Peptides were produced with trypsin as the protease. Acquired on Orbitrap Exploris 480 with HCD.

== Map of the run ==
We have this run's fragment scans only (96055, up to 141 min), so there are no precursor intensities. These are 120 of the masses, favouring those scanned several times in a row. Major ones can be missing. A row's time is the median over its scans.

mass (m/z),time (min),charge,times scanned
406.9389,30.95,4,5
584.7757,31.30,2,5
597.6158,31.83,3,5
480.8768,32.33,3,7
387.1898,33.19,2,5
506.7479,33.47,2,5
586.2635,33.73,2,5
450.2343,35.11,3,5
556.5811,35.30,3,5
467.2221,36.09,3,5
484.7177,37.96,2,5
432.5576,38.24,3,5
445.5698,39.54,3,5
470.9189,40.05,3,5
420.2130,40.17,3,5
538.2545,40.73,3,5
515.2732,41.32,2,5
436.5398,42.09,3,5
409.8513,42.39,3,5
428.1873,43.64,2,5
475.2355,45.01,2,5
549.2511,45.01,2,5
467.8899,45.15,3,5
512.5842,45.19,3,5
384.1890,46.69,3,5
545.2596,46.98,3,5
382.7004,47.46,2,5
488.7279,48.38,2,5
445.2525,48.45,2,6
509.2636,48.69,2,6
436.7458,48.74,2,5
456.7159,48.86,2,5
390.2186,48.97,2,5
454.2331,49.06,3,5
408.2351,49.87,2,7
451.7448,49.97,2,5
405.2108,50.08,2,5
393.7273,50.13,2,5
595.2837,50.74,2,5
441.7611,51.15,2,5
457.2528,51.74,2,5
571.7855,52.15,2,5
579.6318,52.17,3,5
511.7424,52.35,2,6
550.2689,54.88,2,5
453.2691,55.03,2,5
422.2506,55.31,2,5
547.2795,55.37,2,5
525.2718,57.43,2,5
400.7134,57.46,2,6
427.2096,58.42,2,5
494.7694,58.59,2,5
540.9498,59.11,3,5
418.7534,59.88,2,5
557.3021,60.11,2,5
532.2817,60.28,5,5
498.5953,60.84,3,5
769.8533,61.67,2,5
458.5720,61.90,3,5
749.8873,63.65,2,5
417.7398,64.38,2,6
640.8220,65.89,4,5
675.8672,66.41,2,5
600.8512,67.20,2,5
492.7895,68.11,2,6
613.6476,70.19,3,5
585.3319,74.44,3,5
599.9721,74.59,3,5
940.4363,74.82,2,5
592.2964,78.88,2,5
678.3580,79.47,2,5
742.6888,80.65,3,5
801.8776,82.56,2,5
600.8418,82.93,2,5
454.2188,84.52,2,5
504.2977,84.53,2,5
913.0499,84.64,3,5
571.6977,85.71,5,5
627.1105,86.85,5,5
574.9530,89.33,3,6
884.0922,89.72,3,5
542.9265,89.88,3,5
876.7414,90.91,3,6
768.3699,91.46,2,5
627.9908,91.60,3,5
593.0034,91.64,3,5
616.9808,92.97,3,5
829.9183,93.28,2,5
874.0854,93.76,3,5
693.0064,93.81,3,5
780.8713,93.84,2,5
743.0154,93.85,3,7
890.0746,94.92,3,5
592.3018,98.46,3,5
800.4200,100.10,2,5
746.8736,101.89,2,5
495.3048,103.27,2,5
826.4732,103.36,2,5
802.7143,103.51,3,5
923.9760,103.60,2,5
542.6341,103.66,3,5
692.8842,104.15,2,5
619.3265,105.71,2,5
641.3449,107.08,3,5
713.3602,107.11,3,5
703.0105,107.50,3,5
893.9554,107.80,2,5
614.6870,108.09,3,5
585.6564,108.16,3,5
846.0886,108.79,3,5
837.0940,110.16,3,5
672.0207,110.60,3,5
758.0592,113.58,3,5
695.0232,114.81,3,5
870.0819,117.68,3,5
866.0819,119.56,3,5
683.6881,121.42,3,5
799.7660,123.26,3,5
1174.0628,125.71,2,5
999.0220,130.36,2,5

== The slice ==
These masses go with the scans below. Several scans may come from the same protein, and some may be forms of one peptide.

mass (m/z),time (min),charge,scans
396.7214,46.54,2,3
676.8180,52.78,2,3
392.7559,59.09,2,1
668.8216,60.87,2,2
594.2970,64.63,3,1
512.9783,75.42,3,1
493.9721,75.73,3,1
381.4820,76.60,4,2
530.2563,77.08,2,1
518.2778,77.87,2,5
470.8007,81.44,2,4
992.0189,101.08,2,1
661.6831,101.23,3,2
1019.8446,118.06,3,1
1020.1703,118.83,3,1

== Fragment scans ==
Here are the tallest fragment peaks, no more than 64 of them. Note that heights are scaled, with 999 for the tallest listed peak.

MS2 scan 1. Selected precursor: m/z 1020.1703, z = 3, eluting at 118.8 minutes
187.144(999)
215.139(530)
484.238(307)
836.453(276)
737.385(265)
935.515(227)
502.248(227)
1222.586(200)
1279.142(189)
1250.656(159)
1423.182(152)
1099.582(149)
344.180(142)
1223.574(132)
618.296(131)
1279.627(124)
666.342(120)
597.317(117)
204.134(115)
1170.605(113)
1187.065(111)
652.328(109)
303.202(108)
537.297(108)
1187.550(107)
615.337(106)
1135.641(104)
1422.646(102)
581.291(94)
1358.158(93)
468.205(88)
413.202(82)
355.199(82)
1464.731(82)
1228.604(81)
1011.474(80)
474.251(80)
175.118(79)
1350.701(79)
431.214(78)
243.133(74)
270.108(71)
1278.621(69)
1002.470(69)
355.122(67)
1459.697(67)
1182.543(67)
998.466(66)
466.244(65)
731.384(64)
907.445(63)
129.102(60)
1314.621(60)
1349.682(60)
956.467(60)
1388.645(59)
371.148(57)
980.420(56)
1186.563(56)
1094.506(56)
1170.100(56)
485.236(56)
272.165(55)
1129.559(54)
Peptide candidates:
#1 TLESAIAN[+0.9840]AENNHDLDVDSLVVAEAYVGK - possible, 45%
#2 TLESAIANAENN[+0.9840]HDLDVDSLVVAEAYVGK - unlikely, 25%
#3 TLESAIANAEN[+0.9840]NHDLDVDSLVVAEAYVGK - unlikely, 25%
The doubt is over which residue is modified.
Identified fragments for the first candidate:
| m/z | ion |
|---|---|
| 204.134 | y2 +GK |
| 303.202 | y3 +V |
| 537.297 | y5 +AY |
| 666.342 | y6 +E |
| 737.385 | y7 +A |
| 836.453 | y8 +V |
| 935.515 | y9 +V |
| 1135.641 | y11 +SL |
| 1250.656 | y12 +D |
| 1464.731 | y14 +DV |
| 1129.559 | y21^2+ |
| 1187.065 | y22^2+ +N[+0.9840] |
| 1222.586 | y23^2+ +A |
| 1279.142 | y24^2+ +I |
| 1314.621 | y25^2+ +A |
| 1358.158 | y26^2+ +S |
| 215.139 | b2 +TL |
| 344.180 | b3 +E |
| 431.214 | b4 +S |
| 502.248 | b5 +A |
| 615.337 | b6 +I |
| 129.102 | y1-H2O |
| 413.202 | b4-H2O |
| 484.238 | b5-H2O |
| 597.317 | b6-H2O |
| 187.144 | a2 |
| 243.133 | internal LE |

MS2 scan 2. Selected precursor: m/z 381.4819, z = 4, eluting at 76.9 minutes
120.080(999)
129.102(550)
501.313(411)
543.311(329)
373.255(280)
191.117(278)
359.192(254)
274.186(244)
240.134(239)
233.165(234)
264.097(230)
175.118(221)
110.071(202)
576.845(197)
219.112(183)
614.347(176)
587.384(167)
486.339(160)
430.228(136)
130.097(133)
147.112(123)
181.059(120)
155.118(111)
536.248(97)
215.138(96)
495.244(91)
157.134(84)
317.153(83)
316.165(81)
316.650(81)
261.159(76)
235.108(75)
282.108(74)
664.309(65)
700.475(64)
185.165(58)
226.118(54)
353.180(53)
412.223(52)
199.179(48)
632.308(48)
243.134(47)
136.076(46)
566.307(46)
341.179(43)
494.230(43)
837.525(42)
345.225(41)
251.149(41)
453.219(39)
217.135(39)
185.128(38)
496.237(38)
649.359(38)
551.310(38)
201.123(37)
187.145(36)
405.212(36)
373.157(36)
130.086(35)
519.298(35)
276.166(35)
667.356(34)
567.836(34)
Peptide candidates:
#1 IEKPFAHLTIVVR - confident, 99%
Identified fragments:
| m/z | ion |
|---|---|
| 175.118 | y1 +R |
| 274.186 | y2 +V |
| 373.255 | y3 +V |
| 486.339 | y4 +I |
| 587.384 | y5 +T |
| 700.475 | y6 +L |
| 837.525 | y7 +H |
| 576.845 | y10^2+ +PFA |
| 243.134 | b2 +IE |
| 412.223 | b7^2+ |
| 519.298 | b9^2+ +LT |
| 567.836 | y10-H2O^2+ |
| 215.138 | a2 |
| 316.165 | internal PFA |
| 566.307 | internal PFAHL |
| 667.356 | internal PFAHLT |
| 110.071 | imm. H |
| 120.080 | imm. F |

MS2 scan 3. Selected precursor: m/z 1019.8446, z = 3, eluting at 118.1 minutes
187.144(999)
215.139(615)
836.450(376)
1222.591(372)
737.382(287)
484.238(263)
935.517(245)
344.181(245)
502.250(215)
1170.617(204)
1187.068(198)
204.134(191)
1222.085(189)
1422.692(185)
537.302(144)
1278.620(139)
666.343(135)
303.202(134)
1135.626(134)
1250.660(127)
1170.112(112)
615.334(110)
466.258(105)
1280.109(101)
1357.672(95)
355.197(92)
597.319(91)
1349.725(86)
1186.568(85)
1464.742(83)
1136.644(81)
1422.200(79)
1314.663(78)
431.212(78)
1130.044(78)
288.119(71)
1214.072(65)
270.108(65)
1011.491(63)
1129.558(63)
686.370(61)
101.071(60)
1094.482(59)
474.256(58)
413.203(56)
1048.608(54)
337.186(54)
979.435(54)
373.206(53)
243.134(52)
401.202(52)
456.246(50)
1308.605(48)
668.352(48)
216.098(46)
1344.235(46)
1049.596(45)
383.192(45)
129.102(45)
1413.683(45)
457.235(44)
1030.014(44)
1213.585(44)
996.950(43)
Peptide candidates:
#1 TLESAIANAENNHDLDVDSLVVAEAYVGK - confident, 99%
Identified fragments:
| m/z | ion |
|---|---|
| 204.134 | y2 +GK |
| 303.202 | y3 +V |
| 537.302 | y5 +AY |
| 666.343 | y6 +E |
| 737.382 | y7 +A |
| 836.450 | y8 +V |
| 935.517 | y9 +V |
| 1048.608 | y10 +L |
| 1135.626 | y11 +S |
| 1250.660 | y12 +D |
| 1349.725 | y13 +V |
| 1464.742 | y14 +D |
| 1129.558 | y21^2+ |
| 1186.568 | y22^2+ +N |
| 1222.085 | y23^2+ +A |
| 1278.620 | y24^2+ +I |
| 1357.672 | y26^2+ +SA |
| 1422.200 | y27^2+ +E |
| 215.139 | b2 +TL |
| 344.181 | b3 +E |
| 431.212 | b4 +S |
| 502.250 | b5 +A |
| 615.334 | b6 +I |
| 686.370 | b7 +A |
| 129.102 | y1-H2O |
| 1213.585 | y23-NH3^2+ |
| 1413.683 | y27-NH3^2+ |
| 413.203 | b4-H2O |
| 484.238 | b5-H2O |
| 597.319 | b6-H2O |
| 668.352 | b7-H2O |
| 996.950 | b19-NH3^2+ |
| 187.144 | a2 |
| 474.256 | a5 |
| 243.134 | internal LE |
| 270.108 | internal ESA-H2O |
| 288.119 | internal ESA |
| 401.202 | internal LESA |
| 1187.068 | y22^2+ isotope |
| 1222.591 | y23^2+ isotope |
| 1422.692 | y27^2+ isotope |

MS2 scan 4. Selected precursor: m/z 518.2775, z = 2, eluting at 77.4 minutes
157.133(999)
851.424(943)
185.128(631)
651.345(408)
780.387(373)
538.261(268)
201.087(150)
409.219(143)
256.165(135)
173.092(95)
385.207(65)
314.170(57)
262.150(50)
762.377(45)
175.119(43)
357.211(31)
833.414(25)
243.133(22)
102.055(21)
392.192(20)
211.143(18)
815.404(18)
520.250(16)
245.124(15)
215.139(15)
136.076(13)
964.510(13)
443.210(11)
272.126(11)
Peptide candidates:
#1 ALAELEFSR - confident, 99%
Identified fragments:
| m/z | ion |
|---|---|
| 175.119 | y1 +R |
| 262.150 | y2 +S |
| 409.219 | y3 +F |
| 538.261 | y4 +E |
| 651.345 | y5 +L |
| 780.387 | y6 +E |
| 851.424 | y7 +A |
| 964.510 | y8 +L |
| 185.128 | b2 +AL |
| 256.165 | b3 +A |
| 385.207 | b4 +E |
| 245.124 | y2-NH3 |
| 392.192 | y3-NH3 |
| 520.250 | y4-H2O |
| 762.377 | y6-H2O |
| 833.414 | y7-H2O |
| 157.133 | a2 |
| 357.211 | a4 |
| 173.092 | internal AE-CO |
| 201.087 | internal AE |
| 215.139 | internal EL-CO |
| 243.133 | internal EL |
| 314.170 | internal LAE |
| 443.210 | internal AELE |
| 102.055 | imm. E |

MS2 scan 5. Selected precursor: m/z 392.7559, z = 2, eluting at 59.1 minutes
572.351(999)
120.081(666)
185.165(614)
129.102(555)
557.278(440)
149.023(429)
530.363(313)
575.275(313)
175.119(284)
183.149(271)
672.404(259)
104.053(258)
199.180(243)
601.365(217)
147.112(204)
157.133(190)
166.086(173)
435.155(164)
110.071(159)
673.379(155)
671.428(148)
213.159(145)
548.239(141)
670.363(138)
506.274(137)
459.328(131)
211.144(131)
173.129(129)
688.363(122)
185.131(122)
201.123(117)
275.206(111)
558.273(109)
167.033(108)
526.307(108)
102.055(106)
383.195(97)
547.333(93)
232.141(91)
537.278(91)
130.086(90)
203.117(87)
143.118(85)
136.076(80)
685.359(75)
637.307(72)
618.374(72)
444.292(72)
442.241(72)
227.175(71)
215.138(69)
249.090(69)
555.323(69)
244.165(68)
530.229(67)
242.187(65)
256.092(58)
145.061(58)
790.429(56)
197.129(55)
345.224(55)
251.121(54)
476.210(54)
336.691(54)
Peptide candidates:
#1 IVGGLIGR - unlikely, 25%
#2 LVQVGIR - unlikely, 25%
#3 LVGAVGLR - unlikely, 20%
More than one peptide fits the precursor and some of the fragments.
Identified fragments for the first candidate:
| m/z | ion |
|---|---|
| 175.119 | y1 +R |
| 232.141 | y2 +G |
| 345.224 | y3 +I |
| 572.351 | y6 +GGL |
| 213.159 | b2 +IV |
| 555.323 | y6-NH3 |
| 185.165 | a2 |
| 242.187 | a3 |
Probably mixed in: TM[+15.9949]ADLVAALKK, charge 3, m/z 392.89; its peaks: y1 147.112, b2 249.090, y2 275.206, b4 435.155, y4 459.328, y5 530.363, b5 548.239

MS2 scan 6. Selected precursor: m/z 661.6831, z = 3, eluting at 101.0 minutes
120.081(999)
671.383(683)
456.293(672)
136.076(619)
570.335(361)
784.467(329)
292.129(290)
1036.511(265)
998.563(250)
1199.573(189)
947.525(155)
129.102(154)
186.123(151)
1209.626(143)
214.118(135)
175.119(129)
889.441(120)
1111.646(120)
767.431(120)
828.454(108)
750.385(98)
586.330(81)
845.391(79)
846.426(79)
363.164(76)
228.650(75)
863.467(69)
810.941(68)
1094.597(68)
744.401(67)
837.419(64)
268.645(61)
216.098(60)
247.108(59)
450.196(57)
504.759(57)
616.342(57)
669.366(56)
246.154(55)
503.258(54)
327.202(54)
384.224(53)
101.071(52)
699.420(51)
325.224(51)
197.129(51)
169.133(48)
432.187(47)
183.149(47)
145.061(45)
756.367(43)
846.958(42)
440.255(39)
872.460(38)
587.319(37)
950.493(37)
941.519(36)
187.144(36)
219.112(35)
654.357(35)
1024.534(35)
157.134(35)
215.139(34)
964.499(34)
Peptide candidates:
#1 SGFASPVKDFYLTNPIAR - confident, 99%
Identified fragments:
| m/z | ion |
|---|---|
| 175.119 | y1 +R |
| 246.154 | y2 +A |
| 456.293 | y4 +PI |
| 228.650 | y4^2+ |
| 570.335 | y5 +N |
| 671.383 | y6 +T |
| 784.467 | y7 +L |
| 947.525 | y8 +Y |
| 1094.597 | y9 +F |
| 1209.626 | y10 +D |
| 669.366 | y11^2+ +K |
| 767.431 | y13^2+ +PV |
| 810.941 | y14^2+ +S |
| 145.061 | b2 +SG |
| 292.129 | b3 +F |
| 363.164 | b4 +A |
| 450.196 | b5 +S |
| 889.441 | b9 |
| 1036.511 | b10 +F |
| 1199.573 | b11 +Y |
| 654.357 | y6-NH3 |
| 384.224 | y7-NH3^2+ |
| 432.187 | b5-H2O |
| 169.133 | internal PV-CO |
| 187.144 | internal LT-CO |
| 197.129 | internal PV |
| 215.139 | internal LT |
| 216.098 | internal TN |
| 219.112 | internal FA |
| 325.224 | internal PVK |
| 587.319 | internal PVKDF |
| 750.385 | internal PVKDFY |
| 120.081 | imm. F |
| 136.076 | imm. Y |
Probably mixed in: LFQVSSEGVYQQLEQAR, charge 3, m/z 661.34; its peaks: y4 503.258, y5 616.342, y6 744.401, y7 872.460

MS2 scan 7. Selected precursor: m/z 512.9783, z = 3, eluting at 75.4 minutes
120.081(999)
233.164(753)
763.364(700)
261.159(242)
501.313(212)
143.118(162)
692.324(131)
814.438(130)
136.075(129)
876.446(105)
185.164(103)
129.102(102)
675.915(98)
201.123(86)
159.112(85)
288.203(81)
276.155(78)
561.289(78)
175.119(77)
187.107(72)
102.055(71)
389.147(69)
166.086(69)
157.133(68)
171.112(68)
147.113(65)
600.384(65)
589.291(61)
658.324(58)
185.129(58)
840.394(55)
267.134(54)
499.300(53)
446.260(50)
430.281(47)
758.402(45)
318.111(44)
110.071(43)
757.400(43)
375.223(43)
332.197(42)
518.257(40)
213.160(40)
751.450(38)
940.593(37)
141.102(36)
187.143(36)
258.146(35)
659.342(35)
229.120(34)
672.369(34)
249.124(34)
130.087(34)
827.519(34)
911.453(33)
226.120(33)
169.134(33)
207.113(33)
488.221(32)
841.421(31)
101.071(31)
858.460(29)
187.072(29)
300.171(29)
Peptide candidates:
#1 VSPQK[+57.0215]LNLVAAAIR - possible, 40%
Identified fragments:
| m/z | ion |
|---|---|
| 175.119 | y1 +R |
| 288.203 | y2 +I |
| 430.281 | y4 +AA |
| 501.313 | y5 +A |
| 600.384 | y6 +V |
| 827.519 | y8 +NL |
| 940.593 | y9 +L |
| 675.915 | y12^2+ +PQK[+57.0215] |
| 187.107 | b2 +VS |
| 159.112 | a2 |
| 101.071 | imm. Q |

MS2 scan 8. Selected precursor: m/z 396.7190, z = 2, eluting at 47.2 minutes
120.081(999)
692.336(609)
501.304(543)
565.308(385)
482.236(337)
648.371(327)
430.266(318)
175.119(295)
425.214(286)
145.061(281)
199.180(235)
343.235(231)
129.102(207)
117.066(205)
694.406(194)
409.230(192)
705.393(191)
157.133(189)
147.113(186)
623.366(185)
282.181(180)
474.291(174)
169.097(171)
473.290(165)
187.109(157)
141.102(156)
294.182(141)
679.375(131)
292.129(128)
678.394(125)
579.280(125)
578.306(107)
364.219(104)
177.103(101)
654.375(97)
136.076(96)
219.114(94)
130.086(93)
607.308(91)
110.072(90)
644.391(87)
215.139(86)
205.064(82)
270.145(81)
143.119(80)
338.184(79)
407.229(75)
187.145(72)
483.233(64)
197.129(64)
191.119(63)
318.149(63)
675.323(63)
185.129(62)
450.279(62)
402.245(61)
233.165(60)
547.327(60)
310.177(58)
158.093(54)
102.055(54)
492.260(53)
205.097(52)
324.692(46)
Peptide candidates:
#1 SGFASPVK - probable, 90%
Identified fragments:
| m/z | ion |
|---|---|
| 147.113 | y1 +K |
| 343.235 | y3 +PV |
| 430.266 | y4 +S |
| 501.304 | y5 +A |
| 648.371 | y6 +F |
| 324.692 | y6^2+ |
| 705.393 | y7 +G |
| 145.061 | b2 +SG |
| 292.129 | b3 +F |
| 129.102 | y1-H2O |
| 130.086 | y1-NH3 |
| 117.066 | a2 |
| 120.081 | imm. F |

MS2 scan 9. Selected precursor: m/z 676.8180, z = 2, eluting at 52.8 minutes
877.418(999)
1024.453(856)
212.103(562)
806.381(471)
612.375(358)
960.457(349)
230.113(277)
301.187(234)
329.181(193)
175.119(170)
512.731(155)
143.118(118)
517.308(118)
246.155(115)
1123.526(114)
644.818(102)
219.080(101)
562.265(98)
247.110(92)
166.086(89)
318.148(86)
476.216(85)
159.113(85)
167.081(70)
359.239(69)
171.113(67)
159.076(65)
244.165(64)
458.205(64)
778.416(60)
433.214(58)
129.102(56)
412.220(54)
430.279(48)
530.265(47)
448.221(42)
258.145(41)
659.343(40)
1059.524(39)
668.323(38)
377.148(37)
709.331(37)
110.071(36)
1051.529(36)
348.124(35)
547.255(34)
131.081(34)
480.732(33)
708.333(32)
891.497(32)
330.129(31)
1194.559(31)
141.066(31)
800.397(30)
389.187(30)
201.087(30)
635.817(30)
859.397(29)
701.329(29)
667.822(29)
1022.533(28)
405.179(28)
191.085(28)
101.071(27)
Peptide candidates:
#1 ASAVM[+15.9949]AEC[+57.0215]SALAR - confident, 99%
Identified fragments:
| m/z | ion |
|---|---|
| 175.119 | y1 +R |
| 246.155 | y2 +A |
| 359.239 | y3 +L |
| 430.279 | y4 +A |
| 517.308 | y5 +S |
| 806.381 | y7 +EC[+57.0215] |
| 877.418 | y8 +A |
| 1024.453 | y9 +M[+15.9949] |
| 512.731 | y9^2+ |
| 1123.526 | y10 +V |
| 562.265 | y10^2+ |
| 1194.559 | y11 +A |
| 159.076 | b2 +AS |
| 230.113 | b3 +A |
| 329.181 | b4 +V |
| 476.216 | b5 +M[+15.9949] |
| 547.255 | b6 +A |
| 960.457 | y9-CH4SO |
| 480.732 | y9-CH4SO^2+ |
| 1059.524 | y10-CH4SO |
| 530.265 | y10-CH4SO^2+ |
| 141.066 | b2-H2O |
| 212.103 | b3-H2O |
| 412.220 | b5-CH4SO |
| 458.205 | b5-H2O |
| 131.081 | a2 |
| 301.187 | a4 |
| 448.221 | a5 |
| 644.818 | prec-CH4SO^2+ |
| 143.118 | internal AV-CO |
| 171.113 | internal AV |
| 191.085 | internal M[+15.9949]A-CO |
| 201.087 | internal AE |
| 219.080 | internal M[+15.9949]A |
| 247.110 | internal VM[+15.9949] |
| 258.145 | internal SAV |
| 318.148 | internal AVM[+15.9949] |
| 348.124 | internal M[+15.9949]AE |
| 389.187 | internal AVM[+15.9949]A |
| 405.179 | internal SAVM[+15.9949] |

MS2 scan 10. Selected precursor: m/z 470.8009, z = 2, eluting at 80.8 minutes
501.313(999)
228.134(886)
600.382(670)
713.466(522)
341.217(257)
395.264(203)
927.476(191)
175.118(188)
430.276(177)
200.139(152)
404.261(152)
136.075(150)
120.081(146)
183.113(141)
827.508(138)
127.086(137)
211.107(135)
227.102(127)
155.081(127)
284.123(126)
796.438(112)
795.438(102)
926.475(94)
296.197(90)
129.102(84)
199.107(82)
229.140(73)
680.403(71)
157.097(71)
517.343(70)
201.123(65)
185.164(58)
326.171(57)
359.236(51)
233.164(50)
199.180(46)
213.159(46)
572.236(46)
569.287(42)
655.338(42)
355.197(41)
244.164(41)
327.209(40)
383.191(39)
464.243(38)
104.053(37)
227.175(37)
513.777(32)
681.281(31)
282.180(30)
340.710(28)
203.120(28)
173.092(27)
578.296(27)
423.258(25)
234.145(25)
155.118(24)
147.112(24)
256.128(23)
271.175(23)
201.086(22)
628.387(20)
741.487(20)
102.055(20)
Peptide candidates:
#1 LNLVAAAIR - confident, 99%
Identified fragments:
| m/z | ion |
|---|---|
| 175.118 | y1 +R |
| 359.236 | y3 +AI |
| 430.276 | y4 +A |
| 501.313 | y5 +A |
| 600.382 | y6 +V |
| 713.466 | y7 +L |
| 827.508 | y8 +N |
| 228.134 | b2 +LN |
| 341.217 | b3 +L |
| 271.175 | y2-NH3 |
| 211.107 | b2-NH3 |
| 423.258 | b4-NH3 |
| 200.139 | a2 |
| 185.164 | internal LV-CO |
| 213.159 | internal LV |
Probably mixed in: VGPEVMDYLTKR, charge 3, m/z 469.91; its peaks: b2 157.097, b4 383.191, y3 404.261, y4 517.343, y5 680.403, y6 795.438, y7 926.475

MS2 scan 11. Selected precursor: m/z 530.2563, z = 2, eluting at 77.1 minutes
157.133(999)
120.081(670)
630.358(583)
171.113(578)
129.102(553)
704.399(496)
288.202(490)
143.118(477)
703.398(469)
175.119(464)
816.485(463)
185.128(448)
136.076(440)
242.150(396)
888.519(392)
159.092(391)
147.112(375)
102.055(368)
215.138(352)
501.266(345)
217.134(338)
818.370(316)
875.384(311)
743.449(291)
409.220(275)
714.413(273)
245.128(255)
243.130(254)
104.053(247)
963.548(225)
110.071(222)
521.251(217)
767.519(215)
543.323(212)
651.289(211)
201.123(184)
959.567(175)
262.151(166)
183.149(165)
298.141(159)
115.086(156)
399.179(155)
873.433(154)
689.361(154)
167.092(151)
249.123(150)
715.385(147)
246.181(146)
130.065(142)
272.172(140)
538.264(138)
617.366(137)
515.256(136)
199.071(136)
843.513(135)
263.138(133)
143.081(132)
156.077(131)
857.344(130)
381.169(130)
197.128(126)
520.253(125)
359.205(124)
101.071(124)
Relative to scan 4, the neutral mass is about 23.96 Da heavier. The peaks in common include scan 4's b2, y1, y2, y3 and y4. Moved by the same mass: that scan's y7 to 875.384.
Peptide candidates:
#1 ALAELEFSR, carrying an aluminium ion in place of three protons (+23.958 Da) at an undetermined site - probable, 90%
Identified fragments:
| m/z | ion |
|---|---|
| 175.119 | y1 +R |
| 262.151 | y2 +S |
| 409.220 | y3 +F |
| 538.264 | y4 +E |
| 875.384 | y7 +AE[+23.9581]L |
| 185.128 | b2 +AL |
| 651.289 | b6 |
| 245.128 | y2-NH3 |
| 520.253 | y4-H2O |
| 157.133 | a2 |
| 521.251 | prec-H2O^2+ |
| 102.055 | imm. E |
| 120.081 | imm. F |

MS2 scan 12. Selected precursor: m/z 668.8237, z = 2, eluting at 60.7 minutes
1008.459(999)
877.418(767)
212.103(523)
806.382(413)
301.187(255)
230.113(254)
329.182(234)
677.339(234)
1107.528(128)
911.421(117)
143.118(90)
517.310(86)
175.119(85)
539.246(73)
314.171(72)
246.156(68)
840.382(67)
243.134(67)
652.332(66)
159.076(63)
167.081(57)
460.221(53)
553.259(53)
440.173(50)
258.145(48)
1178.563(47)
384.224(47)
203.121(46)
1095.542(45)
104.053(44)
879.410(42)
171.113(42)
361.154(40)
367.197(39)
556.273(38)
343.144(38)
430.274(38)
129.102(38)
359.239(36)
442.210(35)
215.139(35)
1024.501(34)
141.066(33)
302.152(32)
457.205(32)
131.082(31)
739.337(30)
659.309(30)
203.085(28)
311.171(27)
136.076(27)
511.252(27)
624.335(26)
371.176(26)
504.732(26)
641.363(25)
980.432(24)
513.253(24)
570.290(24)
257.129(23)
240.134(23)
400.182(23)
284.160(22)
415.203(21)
Relative to scan 9, the neutral mass is about 15.99 Da lighter. Recurring here: that scan's b4, y1, y2, y3, y4, y5, y7 and y8. Shifted by that mass, divided by the ion's charge: scan 9's b5 to 460.221, y9 to 1008.459, y9^2+ to 504.732, y10 to 1107.528, y11 to 1178.563.
Peptide candidates:
#1 ASAVMAEC[+57.0215]SALAR - confident, 99%
Identified fragments:
| m/z | ion |
|---|---|
| 175.119 | y1 +R |
| 246.156 | y2 +A |
| 359.239 | y3 +L |
| 430.274 | y4 +A |
| 517.310 | y5 +S |
| 677.339 | y6 +C[+57.0215] |
| 806.382 | y7 +E |
| 877.418 | y8 +A |
| 1008.459 | y9 +M |
| 504.732 | y9^2+ |
| 1107.528 | y10 +V |
| 1178.563 | y11 +A |
| 159.076 | b2 +AS |
| 230.113 | b3 +A |
| 329.182 | b4 +V |
| 460.221 | b5 +M |
| 141.066 | b2-H2O |
| 212.103 | b3-H2O |
| 311.171 | b4-H2O |
| 442.210 | b5-H2O |
| 513.253 | b6-H2O |
| 131.082 | a2 |
| 301.187 | a4 |
| 143.118 | internal AV-CO |
| 171.113 | internal AV |
| 203.085 | internal MA |
| 240.134 | internal SAV-H2O |
| 258.145 | internal SAV |
| 302.152 | internal AVM |
| 104.053 | imm. M |
Probably mixed in: LEAIATTGYNER, charge 2, m/z 669.34; its peaks: b2 243.134, b3 314.171, y6 739.337, y7 840.382, y8 911.421, y9 1024.501, y10 1095.542

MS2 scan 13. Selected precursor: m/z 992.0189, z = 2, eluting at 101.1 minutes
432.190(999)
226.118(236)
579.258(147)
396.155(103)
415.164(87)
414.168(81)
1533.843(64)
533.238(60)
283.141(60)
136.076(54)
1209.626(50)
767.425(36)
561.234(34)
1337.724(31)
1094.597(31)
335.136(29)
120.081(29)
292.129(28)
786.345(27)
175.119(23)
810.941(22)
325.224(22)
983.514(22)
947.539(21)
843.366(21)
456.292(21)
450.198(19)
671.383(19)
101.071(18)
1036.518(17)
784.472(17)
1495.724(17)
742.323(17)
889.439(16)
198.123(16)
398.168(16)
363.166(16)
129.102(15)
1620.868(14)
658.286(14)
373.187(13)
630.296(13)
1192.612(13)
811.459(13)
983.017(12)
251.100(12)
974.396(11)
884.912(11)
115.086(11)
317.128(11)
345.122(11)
Same neutral mass as scan 6, in a different charge state and at about the same time. Shared peaks include that scan's y4, y6, y7, y8, y9, y10, y13^2+ and y14^2+.
Peptide candidates:
#1 SGFASPVKDFYLTNPIAR - confident, 99%
Identified fragments:
| m/z | ion |
|---|---|
| 175.119 | y1 +R |
| 456.292 | y4 +PIA |
| 671.383 | y6 +TN |
| 784.472 | y7 +L |
| 947.539 | y8 +Y |
| 1094.597 | y9 +F |
| 1209.626 | y10 +D |
| 1337.724 | y11 +K |
| 1533.843 | y13 +PV |
| 767.425 | y13^2+ |
| 1620.868 | y14 +S |
| 810.941 | y14^2+ |
| 292.129 | b3 +SGF |
| 363.166 | b4 +A |
| 450.198 | b5 +S |
| 889.439 | b9 |
| 1036.518 | b10 +F |
| 432.190 | b5-H2O |
| 983.017 | prec-H2O^2+ |
| 983.514 | prec-NH3^2+ |
| 325.224 | internal PVK |
| 120.081 | imm. F |
| 136.076 | imm. Y |

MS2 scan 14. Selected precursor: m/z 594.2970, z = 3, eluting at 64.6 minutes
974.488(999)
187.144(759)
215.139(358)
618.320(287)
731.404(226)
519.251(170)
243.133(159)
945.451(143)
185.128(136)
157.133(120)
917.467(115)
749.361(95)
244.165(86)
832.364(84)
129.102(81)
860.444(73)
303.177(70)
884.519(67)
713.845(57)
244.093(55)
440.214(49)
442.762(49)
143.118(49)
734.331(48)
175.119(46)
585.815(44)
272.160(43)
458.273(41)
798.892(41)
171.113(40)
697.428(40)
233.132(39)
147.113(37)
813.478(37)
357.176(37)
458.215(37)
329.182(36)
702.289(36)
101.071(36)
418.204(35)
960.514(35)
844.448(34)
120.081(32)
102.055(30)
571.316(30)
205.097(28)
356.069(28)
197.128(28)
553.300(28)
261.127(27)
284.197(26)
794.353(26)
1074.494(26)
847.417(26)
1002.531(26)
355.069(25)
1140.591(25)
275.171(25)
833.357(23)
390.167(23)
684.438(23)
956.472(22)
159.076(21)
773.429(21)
Peptide candidates: unknown
Some peaks fit a peptide that may have been co-isolated: TLGGEIVTDAGR, charge 2, m/z 594.82; its peaks: y1 175.119, b2 215.139, b3 272.160, y3 303.177, b4 329.182, y4 418.204, y5 519.251, y6 618.320, y7 731.404, y8 860.444, y9 917.467, y10 974.488

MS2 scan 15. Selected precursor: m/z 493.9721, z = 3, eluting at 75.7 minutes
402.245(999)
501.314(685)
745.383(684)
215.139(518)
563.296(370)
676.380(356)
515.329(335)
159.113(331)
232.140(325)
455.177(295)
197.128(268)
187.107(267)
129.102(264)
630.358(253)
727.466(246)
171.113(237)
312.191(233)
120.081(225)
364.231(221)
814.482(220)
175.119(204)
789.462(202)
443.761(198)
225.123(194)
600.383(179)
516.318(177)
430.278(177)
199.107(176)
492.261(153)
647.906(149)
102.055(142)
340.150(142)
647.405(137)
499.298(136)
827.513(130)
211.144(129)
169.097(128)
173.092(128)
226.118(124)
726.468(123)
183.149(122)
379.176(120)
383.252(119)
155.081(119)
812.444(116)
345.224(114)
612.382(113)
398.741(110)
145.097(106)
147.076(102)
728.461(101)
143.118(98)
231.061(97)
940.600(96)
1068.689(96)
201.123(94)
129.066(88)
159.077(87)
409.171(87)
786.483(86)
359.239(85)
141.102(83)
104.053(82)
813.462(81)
Compared with scan 10, the neutral mass is about 539.31 Da heavier. The peaks in common include scan 10's y1, y3, y4, y5, y6 and y8.
Peptide candidates:
#1 VSPQKLNLVAAAIR - confident, 99%
Identified fragments:
| m/z | ion |
|---|---|
| 175.119 | y1 +R |
| 359.239 | y3 +AI |
| 430.278 | y4 +A |
| 501.314 | y5 +A |
| 600.383 | y6 +V |
| 827.513 | y8 +NL |
| 940.600 | y9 +L |
| 1068.689 | y10 +K |
| 647.405 | y12^2+ +PQ |
| 187.107 | b2 +VS |
| 169.097 | b2-H2O |
| 159.113 | a2 |
| 647.906 | y12^2+ isotope |
Probably mixed in: ELDDLGIGR, charge 2, m/z 494.26; its peaks: y2 232.140, y3 345.224, y4 402.245, y5 515.329, y6 630.358, y7 745.383

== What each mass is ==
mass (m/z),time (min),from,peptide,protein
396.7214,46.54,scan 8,SGFASPVK,nqo3
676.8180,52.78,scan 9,ASAVM[+15.9949]AEC[+57.0215]SALAR,nqo3
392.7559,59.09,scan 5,IVGGLIGR (only a guess),-
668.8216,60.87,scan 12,ASAVMAEC[+57.0215]SALAR,nqo3
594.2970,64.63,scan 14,unassigned,-
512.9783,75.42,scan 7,VSPQK[+57.0215]LNLVAAAIR (only a guess),"rplV, if the peptide is right"
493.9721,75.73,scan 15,VSPQKLNLVAAAIR,rplV
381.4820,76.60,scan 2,IEKPFAHLTIVVR,rplV
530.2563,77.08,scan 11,ALAELEFSR with an aluminium ion in place of three protons (+23.958 Da); the site is not settled,rplV
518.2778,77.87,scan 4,ALAELEFSR,rplV
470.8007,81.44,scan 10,LNLVAAAIR,rplV
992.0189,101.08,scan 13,SGFASPVKDFYLTNPIAR,nqo3
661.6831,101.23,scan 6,SGFASPVKDFYLTNPIAR,nqo3
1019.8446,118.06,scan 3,TLESAIANAENNHDLDVDSLVVAEAYVGK,rplV
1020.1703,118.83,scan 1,TLESAIAN[+0.9840]AENNHDLDVDSLVVAEAYVGK (site uncertain),rplV

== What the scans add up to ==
- Scans 1, 2, 3, 4, 10, 11 and 15: 5 peptides of Large ribosomal subunit protein uL22 (rplV, Q1MID6, Rhizobium johnstonii). These scans cover residues 24-37, 44-52, 62-90 and 108-120 of its 129 residues. Scan 7 may belong here too.
- Scans 6, 8, 9, 12 and 13: 3 peptides of NADH-quinone oxidoreductase (nqo3, Q1MIK8, Rhizobium johnstonii). These scans cover residues 655-685 of its 693 residues.